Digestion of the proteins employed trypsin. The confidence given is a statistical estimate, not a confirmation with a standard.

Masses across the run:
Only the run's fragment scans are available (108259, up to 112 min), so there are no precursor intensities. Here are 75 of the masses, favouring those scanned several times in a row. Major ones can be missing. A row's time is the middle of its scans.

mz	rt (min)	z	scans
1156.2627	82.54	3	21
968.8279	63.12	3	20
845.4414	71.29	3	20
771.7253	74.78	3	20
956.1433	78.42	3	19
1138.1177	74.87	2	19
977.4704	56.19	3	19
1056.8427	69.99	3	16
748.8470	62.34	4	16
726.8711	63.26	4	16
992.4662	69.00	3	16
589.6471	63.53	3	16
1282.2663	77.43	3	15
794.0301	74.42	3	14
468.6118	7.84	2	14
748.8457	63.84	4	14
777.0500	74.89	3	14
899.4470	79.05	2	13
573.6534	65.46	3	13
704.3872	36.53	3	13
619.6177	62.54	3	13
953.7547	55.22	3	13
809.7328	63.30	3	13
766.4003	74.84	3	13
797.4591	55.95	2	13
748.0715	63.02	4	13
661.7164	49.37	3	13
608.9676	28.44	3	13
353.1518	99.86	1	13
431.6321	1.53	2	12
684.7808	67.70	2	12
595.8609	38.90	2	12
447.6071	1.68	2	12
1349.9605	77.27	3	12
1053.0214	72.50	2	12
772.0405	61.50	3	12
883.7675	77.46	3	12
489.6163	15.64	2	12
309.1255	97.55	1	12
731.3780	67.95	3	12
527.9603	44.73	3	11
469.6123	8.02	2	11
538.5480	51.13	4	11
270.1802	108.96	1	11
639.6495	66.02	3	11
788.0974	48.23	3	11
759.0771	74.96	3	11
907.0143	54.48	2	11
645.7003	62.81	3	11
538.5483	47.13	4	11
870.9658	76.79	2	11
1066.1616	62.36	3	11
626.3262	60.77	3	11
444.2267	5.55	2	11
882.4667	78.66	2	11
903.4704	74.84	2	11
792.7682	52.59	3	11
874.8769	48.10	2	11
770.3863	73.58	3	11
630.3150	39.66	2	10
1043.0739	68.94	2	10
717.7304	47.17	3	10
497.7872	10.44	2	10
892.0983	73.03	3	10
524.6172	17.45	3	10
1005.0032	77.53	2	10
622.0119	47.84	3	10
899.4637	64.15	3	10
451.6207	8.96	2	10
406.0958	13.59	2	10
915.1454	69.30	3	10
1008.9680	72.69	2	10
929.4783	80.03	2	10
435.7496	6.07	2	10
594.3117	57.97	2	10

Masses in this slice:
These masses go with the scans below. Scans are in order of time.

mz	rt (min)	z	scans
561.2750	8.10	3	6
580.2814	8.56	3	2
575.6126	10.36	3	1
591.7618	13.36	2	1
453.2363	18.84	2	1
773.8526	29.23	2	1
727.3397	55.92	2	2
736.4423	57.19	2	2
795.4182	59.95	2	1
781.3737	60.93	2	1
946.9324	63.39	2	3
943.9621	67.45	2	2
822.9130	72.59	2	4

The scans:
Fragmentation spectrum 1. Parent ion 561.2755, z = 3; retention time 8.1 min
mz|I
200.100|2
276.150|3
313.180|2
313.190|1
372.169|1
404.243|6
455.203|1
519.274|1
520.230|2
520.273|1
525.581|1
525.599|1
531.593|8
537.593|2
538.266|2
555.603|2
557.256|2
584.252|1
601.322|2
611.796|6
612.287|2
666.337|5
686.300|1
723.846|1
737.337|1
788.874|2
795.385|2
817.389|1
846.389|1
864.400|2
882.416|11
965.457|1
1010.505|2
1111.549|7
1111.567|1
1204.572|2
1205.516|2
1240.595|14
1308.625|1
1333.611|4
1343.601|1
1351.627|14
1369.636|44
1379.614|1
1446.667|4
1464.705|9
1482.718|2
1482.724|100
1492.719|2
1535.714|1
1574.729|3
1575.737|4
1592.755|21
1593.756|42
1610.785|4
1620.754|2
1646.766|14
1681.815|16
Possible sequences:
1. AQIEETKSEFDKEK - 0.99
Fragment matches:
1482.724,y12
1369.636,y11
1593.756,y13-NH3
1592.755,y13-H2O
1681.815,prec
1240.595,y10
1351.627,y11-H2O
882.416,y7
1464.705,y12-H2O
611.796,y10-H2O++
404.243,y3
666.337,y5
1610.785,y13
276.150,y2
795.385,y6
555.603,prec-NH3+++
1010.505,y8
864.400,y7-H2O
612.287,y10-NH3++
200.100,b2
1535.714,b13
519.274,y4
1111.567,y9
313.190,b3

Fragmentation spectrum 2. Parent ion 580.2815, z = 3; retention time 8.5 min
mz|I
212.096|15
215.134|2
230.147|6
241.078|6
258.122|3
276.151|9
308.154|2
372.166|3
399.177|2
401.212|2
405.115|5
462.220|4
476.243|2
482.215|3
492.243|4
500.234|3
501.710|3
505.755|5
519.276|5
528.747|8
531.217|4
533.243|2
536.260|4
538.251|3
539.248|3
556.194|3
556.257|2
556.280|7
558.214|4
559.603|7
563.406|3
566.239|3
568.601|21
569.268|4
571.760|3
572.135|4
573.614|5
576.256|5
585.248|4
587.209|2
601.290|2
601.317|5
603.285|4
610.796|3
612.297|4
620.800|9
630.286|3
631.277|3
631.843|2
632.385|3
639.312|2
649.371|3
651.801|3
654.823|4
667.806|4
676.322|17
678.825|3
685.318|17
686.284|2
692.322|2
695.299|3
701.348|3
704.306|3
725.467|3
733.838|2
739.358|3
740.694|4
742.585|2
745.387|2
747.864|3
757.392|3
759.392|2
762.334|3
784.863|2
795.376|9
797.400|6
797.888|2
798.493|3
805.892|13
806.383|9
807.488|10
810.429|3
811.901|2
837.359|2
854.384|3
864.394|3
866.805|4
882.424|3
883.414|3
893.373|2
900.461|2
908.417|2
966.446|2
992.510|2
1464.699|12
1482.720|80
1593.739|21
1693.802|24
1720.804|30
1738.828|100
Relative to scan 1, this peptide measures about 57.02 Da heavier. Shared peaks include that scan's y2, y4, y6, y7 and y12.
Possible sequences:
1. [Carbamidomethyl]-AQIEETKSEFDKEK - 0.90
Fragment matches:
1738.828,prec
1482.720,y12
1593.739,y13-NH3
685.318,y11++
676.322,y11-H2O++
805.892,y13++
1464.699,y12-H2O
276.151,y2
795.376,y6
620.800,y10++
528.747,b9-NH3++
556.280,y9++
797.400,y13-NH3++
519.276,y4
505.755,y8++
492.243,internal KSEF
612.297,y10-NH3++
882.424,y7
482.215,b4-NH3
500.234,internal QIEE
610.796,b10++
864.394,y7-H2O
992.510,y8-H2O

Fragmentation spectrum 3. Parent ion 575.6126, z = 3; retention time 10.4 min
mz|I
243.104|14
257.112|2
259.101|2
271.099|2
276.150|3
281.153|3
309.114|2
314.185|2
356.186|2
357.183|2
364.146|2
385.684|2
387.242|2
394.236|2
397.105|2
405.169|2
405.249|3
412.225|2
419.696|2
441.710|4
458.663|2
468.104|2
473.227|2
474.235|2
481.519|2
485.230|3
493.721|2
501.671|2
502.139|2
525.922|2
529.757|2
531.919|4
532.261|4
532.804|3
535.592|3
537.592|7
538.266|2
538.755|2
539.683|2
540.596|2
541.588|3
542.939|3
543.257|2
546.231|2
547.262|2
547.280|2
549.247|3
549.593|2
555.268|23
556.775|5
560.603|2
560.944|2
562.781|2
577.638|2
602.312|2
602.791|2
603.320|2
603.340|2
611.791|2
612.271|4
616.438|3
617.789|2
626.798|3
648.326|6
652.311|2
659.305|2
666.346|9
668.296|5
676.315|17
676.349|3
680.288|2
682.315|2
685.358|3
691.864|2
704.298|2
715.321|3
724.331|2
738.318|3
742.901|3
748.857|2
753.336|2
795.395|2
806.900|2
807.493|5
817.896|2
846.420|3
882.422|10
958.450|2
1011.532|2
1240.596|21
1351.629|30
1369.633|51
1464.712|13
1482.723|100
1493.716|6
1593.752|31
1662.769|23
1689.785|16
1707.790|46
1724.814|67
Relative to scan 2, this peptide measures about 14.01 Da lighter. Shared peaks include scan 2's y2, y6, y7 and y12.
Possible sequences:
1. [Carbamyl]-AQIEETKSEFDKEK - 0.85
Fragment matches:
1482.723,y12
1724.814,prec
1369.633,y11
1593.752,y13-NH3
1351.629,y11-H2O
1240.596,y10
676.315,y11-H2O++
243.104,b2
1464.712,y12-H2O
882.422,y7
666.346,y5
648.326,y5-H2O
441.710,y7++
485.230,b4
276.150,y2
715.321,b6
795.395,y6
356.186,b3
547.280,y9-H2O++
364.146,internal SEF
611.791,y10-H2O++

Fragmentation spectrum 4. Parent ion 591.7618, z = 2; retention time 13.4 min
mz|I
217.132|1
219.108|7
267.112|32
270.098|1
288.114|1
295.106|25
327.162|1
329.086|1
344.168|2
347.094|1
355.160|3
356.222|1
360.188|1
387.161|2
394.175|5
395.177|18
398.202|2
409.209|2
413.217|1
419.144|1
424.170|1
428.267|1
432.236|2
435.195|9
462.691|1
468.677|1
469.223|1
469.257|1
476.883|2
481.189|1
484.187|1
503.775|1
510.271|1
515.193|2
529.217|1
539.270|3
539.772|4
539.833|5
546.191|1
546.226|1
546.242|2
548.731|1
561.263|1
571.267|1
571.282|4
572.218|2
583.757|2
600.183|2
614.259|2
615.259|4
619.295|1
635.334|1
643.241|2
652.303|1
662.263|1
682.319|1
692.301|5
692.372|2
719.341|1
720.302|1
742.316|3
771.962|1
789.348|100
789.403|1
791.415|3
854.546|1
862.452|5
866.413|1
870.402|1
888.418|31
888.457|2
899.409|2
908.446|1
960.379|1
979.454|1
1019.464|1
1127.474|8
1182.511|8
Possible sequences:
1. YMVPQEC[Carbamidomethyl]GAK - 0.99
Fragment matches:
789.348,y7
267.112,a2
888.418,y8
295.106,b2
395.177,y7++
435.195,y4
1182.511,prec
394.175,b3
692.301,y6
355.160,internal PQE
643.241,internal PQEC[Carbamidomethyl]GA
1019.464,y9
546.226,y5-H2O
619.295,b5
870.402,y8-H2O

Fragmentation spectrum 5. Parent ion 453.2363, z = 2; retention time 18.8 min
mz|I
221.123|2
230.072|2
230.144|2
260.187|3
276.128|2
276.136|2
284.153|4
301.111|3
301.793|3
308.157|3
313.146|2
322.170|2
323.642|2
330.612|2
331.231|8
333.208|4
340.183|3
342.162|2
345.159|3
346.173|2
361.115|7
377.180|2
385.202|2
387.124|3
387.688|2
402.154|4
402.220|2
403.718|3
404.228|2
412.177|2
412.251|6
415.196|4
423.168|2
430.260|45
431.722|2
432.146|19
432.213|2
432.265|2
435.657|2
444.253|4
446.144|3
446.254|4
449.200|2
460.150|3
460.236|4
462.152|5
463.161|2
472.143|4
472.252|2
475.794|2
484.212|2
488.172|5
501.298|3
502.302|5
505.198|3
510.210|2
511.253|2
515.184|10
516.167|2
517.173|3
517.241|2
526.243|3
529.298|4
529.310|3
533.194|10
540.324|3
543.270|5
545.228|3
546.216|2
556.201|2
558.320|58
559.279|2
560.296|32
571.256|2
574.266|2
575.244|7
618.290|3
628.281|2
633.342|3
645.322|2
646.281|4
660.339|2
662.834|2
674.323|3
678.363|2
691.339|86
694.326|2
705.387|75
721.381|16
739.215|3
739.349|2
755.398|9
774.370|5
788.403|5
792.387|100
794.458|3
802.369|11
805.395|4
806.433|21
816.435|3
Possible sequences:
1. LTMNDAIK - 0.99
Fragment matches:
792.387,y7
691.339,y6
560.296,y5
331.231,y3
361.115,internal MND
575.244,b5
543.270,y5-NH3
774.370,y7-H2O
446.254,y4
646.281,b6
618.290,a6
301.111,internal NDA
387.688,y7-H2O++
346.173,b3

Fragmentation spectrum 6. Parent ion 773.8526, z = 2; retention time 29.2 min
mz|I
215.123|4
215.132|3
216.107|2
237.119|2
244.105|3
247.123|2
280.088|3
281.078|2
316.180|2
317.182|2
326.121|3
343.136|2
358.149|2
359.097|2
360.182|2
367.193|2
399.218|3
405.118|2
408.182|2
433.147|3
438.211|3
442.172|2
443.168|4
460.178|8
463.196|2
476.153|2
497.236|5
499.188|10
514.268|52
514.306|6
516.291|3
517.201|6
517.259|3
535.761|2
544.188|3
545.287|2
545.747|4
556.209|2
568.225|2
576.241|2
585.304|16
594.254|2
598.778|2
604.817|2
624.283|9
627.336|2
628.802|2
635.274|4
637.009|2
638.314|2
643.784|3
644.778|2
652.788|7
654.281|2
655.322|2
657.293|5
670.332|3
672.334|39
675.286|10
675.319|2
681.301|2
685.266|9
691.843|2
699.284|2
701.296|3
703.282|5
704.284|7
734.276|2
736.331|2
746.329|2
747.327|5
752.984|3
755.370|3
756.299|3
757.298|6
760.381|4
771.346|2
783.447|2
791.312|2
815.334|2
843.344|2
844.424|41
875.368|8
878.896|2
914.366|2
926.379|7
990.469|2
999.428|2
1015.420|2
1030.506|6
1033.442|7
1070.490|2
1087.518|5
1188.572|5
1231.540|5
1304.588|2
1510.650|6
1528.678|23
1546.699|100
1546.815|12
Possible sequences:
1. Q[Deamidated]LGC[Carbamidomethyl]GWATSAPGNAR - 0.99
Fragment matches:
1546.699,prec
514.268,y5
844.424,y9
672.334,y7
585.304,y6
499.188,b5-H2O
675.286,a6
624.283,y12++
685.266,b6-H2O
460.178,b4
875.368,b8
652.788,y13++
1033.442,b10
757.298,b7-NH3
517.201,b5
1030.506,y10
703.282,b6
1087.518,y11
497.236,y5-NH3
443.168,b4-NH3
643.784,y13-H2O++
755.370,y8-H2O
756.299,b7-H2O
244.105,internal GW
1304.588,y13
442.172,b4-H2O
655.322,y7-NH3
1015.420,b10-H2O
1070.490,y11-NH3
535.761,y11-NH3++

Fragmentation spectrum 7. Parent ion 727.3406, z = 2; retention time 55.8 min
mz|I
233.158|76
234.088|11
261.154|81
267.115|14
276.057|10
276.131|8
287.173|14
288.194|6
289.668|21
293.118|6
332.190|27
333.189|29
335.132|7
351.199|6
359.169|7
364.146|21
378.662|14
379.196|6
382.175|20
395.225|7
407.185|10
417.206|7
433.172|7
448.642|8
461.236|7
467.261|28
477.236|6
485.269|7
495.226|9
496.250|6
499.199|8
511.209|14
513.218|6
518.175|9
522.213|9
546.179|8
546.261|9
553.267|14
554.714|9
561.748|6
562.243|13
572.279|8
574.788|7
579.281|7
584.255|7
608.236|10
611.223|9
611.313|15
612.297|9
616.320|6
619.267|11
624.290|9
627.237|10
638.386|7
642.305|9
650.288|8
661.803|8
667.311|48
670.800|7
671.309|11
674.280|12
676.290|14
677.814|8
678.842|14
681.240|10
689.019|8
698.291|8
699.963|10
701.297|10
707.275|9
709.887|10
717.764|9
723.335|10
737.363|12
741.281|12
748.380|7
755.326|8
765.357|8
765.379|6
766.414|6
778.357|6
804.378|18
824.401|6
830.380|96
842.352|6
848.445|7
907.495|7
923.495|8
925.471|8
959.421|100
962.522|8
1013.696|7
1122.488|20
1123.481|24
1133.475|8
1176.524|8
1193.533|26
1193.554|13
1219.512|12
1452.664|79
Possible sequences:
1. LFAYEYNGYWK - 0.99
Fragment matches:
959.421,y7
830.380,y6
667.311,y5
333.189,y2
332.190,b3
1193.533,y9
364.146,internal AYE
382.175,internal FAY
1122.488,y8
553.267,y4
407.185,y6-NH3++
661.803,y10-H2O++
650.288,y5-NH3
335.132,internal YNG
670.800,y10++
561.748,y8++
496.250,y3

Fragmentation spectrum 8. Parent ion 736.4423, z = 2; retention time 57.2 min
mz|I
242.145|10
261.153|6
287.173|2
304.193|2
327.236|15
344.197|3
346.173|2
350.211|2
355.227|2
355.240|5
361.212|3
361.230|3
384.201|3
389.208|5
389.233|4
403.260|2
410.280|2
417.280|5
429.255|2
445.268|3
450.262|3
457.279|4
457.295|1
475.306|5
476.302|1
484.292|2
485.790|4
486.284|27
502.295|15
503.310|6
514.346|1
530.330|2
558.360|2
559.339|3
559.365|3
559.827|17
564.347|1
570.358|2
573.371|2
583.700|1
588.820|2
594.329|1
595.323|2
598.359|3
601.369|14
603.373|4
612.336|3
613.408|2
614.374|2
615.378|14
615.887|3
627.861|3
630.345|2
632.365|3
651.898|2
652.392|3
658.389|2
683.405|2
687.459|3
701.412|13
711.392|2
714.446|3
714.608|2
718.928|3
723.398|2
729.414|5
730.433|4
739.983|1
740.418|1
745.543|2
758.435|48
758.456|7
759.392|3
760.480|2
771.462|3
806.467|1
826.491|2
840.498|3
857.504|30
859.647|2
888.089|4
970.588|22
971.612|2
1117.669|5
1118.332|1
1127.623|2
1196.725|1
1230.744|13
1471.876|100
Possible sequences:
1. GLALFIVGSKPLEK - 0.99
Fragment matches:
1471.876,prec
758.435,y7
857.504,y8
486.284,y4
970.588,y9
502.295,b5
327.236,a4
615.378,b6
1230.744,y11
701.412,y6
242.145,b3
1117.669,y10
355.240,b4
485.790,y9++
389.233,y3
714.446,b7
771.462,b8
840.498,b9-H2O
615.887,y11++
559.339,y10++
683.405,y6-H2O
484.292,b5-H2O
429.255,y8++
614.374,y5
740.418,y7-H2O
1196.725,b12

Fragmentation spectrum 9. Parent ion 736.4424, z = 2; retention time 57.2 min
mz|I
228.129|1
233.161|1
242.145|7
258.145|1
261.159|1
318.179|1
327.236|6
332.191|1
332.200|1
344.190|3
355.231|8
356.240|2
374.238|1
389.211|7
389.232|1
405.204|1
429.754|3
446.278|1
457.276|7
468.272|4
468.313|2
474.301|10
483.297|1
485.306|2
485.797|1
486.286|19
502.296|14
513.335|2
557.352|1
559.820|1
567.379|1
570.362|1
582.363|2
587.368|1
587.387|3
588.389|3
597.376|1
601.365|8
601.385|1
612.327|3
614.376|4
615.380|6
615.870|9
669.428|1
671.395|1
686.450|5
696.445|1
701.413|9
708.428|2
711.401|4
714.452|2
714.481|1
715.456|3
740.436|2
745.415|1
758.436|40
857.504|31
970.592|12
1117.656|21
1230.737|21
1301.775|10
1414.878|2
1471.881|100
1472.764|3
Same precursor as scan 8 and at about the same time. Shared peaks include scan 8's y5, y6, y7, y8, y9, y9++, y10 and y11.
Possible sequences:
1. GLALFIVGSKPLEK - 0.99
Fragment matches:
1471.881,prec
758.436,y7
857.504,y8
1117.656,y10
1230.737,y11
486.286,y4
502.296,b5
970.592,y9
1301.775,y12
474.301,a5
615.870,y11++
701.413,y6
355.231,b4
242.145,b3
615.380,b6
327.236,a4
686.450,a7
468.272,y4-H2O
614.376,y5
587.387,a6
714.452,b7
740.436,y7-H2O
485.797,y9++
389.232,y3
696.445,b7-H2O
374.238,internal LFI
261.159,internal LF
258.145,y2-H2O
233.161,internal LF-CO
597.376,b6-H2O

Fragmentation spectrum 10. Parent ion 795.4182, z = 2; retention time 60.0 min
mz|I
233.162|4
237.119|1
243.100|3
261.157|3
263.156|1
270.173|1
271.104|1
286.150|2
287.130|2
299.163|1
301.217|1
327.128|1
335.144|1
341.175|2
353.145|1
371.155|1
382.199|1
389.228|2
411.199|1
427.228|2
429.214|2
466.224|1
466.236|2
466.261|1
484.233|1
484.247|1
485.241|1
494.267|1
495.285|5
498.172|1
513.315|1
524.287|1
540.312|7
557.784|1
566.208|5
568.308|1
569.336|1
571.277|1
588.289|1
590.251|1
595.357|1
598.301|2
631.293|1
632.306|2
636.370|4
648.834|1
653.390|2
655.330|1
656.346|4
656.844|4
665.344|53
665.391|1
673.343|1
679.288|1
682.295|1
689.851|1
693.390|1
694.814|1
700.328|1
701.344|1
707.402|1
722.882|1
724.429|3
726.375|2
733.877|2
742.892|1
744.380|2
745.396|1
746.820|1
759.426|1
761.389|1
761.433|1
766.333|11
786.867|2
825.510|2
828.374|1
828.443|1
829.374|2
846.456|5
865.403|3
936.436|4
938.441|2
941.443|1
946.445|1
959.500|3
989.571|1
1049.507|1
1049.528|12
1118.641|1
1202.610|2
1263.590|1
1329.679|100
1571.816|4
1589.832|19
Possible sequences:
1. FLPDGTISQEILEK - 0.90
Fragment matches:
1329.679,y12
665.344,y12++
1589.832,prec
846.456,y7
233.162,a2
656.844,y12-NH3++
656.346,y12-H2O++
261.157,b2
959.500,b9
744.380,b7
726.375,b7-H2O
631.293,b6
759.426,y6
828.443,y7-H2O
371.155,internal PDGT

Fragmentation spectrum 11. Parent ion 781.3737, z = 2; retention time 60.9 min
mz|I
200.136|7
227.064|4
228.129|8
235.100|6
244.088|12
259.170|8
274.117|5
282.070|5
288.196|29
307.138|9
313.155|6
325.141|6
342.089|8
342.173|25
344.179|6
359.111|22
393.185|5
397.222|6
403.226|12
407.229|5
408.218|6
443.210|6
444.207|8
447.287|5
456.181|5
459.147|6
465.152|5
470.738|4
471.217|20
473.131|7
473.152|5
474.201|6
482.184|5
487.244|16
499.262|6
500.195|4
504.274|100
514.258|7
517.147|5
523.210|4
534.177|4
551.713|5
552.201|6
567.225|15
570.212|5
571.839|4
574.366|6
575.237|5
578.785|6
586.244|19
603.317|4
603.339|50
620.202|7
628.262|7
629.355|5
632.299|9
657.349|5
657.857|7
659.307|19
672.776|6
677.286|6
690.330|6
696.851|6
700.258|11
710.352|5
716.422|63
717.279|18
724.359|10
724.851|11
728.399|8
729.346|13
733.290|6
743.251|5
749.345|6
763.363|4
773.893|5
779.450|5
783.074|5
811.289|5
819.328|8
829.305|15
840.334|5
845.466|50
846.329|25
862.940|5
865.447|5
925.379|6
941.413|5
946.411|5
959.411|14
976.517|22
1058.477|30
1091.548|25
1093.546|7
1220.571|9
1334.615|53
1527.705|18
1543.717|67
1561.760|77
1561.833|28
Possible sequences:
1. NINEDMELVTDLR - 0.99
Fragment matches:
504.274,y4
716.422,y6
1334.615,y11
603.339,y5
845.466,y7
1058.477,b9
288.196,y2
1091.548,y9
342.173,b3
846.329,b7
976.517,y8
471.217,b4
586.244,b5
659.307,y11-NH3++
717.279,b6
487.244,y4-NH3
829.305,b7-NH3
959.411,b8
403.226,y3
700.258,b6-NH3
724.359,y12++
1220.571,y10
228.129,b2
200.136,a2
941.413,b8-H2O

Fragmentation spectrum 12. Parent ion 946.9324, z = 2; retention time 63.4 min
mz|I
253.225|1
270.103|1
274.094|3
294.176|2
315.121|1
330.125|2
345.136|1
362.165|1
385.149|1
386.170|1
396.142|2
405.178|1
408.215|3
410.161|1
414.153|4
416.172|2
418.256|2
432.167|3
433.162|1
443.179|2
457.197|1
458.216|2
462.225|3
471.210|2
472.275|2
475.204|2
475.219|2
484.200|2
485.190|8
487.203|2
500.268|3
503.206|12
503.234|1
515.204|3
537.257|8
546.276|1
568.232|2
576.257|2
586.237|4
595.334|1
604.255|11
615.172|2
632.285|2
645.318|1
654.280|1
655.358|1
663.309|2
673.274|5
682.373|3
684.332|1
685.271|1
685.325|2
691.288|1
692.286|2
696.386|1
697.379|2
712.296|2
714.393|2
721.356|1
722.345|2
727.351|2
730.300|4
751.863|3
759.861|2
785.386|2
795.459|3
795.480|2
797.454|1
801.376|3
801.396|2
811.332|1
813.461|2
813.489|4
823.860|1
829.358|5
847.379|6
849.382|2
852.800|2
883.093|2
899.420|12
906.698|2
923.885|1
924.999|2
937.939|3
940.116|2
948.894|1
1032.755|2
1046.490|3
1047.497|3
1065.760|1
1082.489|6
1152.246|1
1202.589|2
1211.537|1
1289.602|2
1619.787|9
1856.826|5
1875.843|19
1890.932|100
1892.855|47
Possible sequences: no peptide assigned

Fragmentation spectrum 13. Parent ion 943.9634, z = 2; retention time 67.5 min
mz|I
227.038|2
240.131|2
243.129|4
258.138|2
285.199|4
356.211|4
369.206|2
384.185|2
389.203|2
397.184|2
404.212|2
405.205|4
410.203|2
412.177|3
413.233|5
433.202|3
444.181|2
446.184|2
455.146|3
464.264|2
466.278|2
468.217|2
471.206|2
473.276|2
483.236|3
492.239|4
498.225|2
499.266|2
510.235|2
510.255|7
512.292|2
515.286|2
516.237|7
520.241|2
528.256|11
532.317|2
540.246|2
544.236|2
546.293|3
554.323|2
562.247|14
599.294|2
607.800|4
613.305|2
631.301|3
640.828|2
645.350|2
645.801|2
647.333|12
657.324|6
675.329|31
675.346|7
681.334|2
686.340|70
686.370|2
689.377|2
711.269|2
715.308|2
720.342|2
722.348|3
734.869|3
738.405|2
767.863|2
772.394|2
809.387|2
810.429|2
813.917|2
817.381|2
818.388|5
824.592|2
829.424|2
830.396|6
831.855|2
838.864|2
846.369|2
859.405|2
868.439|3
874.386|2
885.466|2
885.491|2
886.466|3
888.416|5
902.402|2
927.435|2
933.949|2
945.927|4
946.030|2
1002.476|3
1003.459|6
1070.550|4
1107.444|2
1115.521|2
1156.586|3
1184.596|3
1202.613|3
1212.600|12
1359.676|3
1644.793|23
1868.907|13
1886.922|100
Possible sequences:
1. LEIGDFPINAMPGQEQK - 0.99
Fragment matches:
1886.922,prec
686.340,y6
675.329,b6
1644.793,y15
1212.600,y11
647.333,a6
528.256,b5
510.255,b5-H2O
657.324,b6-H2O
888.416,y8
413.233,b4
356.211,b3
1070.550,b10
243.129,b2
433.202,internal IGDF
1002.476,y9
412.177,internal PGQE
1359.676,y12
885.466,b8
404.212,y3
772.394,b7
817.381,y7
1115.521,y10

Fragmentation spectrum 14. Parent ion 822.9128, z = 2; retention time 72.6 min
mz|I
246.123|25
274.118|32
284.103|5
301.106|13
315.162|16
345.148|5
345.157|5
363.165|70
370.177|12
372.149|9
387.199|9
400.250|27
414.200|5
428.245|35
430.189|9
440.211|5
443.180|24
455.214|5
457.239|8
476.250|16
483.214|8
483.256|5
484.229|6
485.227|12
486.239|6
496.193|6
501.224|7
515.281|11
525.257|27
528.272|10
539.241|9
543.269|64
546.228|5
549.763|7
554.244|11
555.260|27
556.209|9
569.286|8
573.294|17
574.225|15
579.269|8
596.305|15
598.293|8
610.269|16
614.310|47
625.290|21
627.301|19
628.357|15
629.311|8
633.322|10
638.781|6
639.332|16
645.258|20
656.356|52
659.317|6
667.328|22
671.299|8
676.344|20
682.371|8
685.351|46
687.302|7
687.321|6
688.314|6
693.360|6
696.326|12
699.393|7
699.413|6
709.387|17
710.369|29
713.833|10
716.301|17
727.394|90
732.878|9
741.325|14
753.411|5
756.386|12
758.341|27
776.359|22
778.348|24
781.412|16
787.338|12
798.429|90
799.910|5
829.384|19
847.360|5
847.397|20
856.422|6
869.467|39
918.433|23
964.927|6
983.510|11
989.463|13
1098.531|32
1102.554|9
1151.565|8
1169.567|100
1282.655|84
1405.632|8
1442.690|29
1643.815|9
Possible sequences:
1. ISNIDLAAANDAIC[Carbamidomethyl]IA - 0.99
Fragment matches:
1169.567,b12
727.394,b7
798.429,b8
1282.655,b13
363.165,y3
543.269,b5
656.356,b6
869.467,b9
428.245,b4
274.118,internal IC[Carbamidomethyl]
1098.531,b11
1442.690,b14
710.369,b7-NH3
525.257,b5-H2O
400.250,a4
758.341,y7-H2O
246.123,internal IC[Carbamidomethyl]-CO
918.433,y9
776.359,y7
847.397,y8
829.384,y8-H2O
709.387,b7-H2O
476.250,y4
639.332,b6-NH3
315.162,b3
781.412,b8-NH3
628.357,a6
989.463,y10
515.281,a5
983.510,b10
372.149,internal AAND
1102.554,y11
430.189,internal SNID
1151.565,b12-H2O
699.393,a7
345.157,y3-H2O

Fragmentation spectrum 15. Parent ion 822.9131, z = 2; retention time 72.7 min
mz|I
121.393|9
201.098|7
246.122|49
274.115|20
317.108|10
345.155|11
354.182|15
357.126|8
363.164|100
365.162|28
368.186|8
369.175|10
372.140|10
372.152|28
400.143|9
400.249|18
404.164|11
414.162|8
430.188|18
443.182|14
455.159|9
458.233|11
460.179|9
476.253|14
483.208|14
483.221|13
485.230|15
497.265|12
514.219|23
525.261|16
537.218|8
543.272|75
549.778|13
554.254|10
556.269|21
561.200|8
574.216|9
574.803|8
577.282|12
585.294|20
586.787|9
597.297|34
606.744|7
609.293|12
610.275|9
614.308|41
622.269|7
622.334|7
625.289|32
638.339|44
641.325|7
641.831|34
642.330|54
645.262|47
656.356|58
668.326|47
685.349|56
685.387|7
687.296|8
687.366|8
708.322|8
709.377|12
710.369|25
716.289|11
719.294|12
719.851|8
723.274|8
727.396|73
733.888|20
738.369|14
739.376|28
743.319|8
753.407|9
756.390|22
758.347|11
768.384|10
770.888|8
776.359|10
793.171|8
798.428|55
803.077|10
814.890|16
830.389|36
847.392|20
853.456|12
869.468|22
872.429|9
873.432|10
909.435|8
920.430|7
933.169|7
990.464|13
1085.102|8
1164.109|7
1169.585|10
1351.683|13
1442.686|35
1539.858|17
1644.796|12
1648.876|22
Same precursor as scan 14 and at about the same time. The peaks in common include that scan's b8, b9, b12, b14, y3, y4, y7 and y8.
Possible sequences:
1. ISNIDLAAANDAIC[Carbamidomethyl]IA - 0.99
Fragment matches:
363.164,y3
543.272,b5
727.396,b7
656.356,b6
798.428,b8
638.339,b6-H2O
1442.686,b14
372.152,internal AAND
710.369,b7-NH3
869.468,b9
847.392,y8
430.188,internal SNID
525.261,b5-H2O
476.253,y4
709.377,b7-H2O
758.347,y7-H2O
345.155,y3-H2O
1169.585,b12
776.359,y7

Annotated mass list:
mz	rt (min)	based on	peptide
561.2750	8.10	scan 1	AQIEETKSEFDKEK
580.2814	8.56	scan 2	[Carbamidomethyl]-AQIEETKSEFDKEK
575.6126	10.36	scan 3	[Carbamyl]-AQIEETKSEFDKEK
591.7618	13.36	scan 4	YMVPQEC[Carbamidomethyl]GAK
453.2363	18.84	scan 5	LTMNDAIK
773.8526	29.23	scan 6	Q[Deamidated]LGC[Carbamidomethyl]GWATSAPGNAR
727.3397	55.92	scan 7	LFAYEYNGYWK
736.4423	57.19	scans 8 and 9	GLALFIVGSKPLEK
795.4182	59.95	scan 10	FLPDGTISQEILEK
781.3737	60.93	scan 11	NINEDMELVTDLR
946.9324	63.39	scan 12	no label
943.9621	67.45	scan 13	LEIGDFPINAMPGQEQK
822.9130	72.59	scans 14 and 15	ISNIDLAAANDAIC[Carbamidomethyl]IA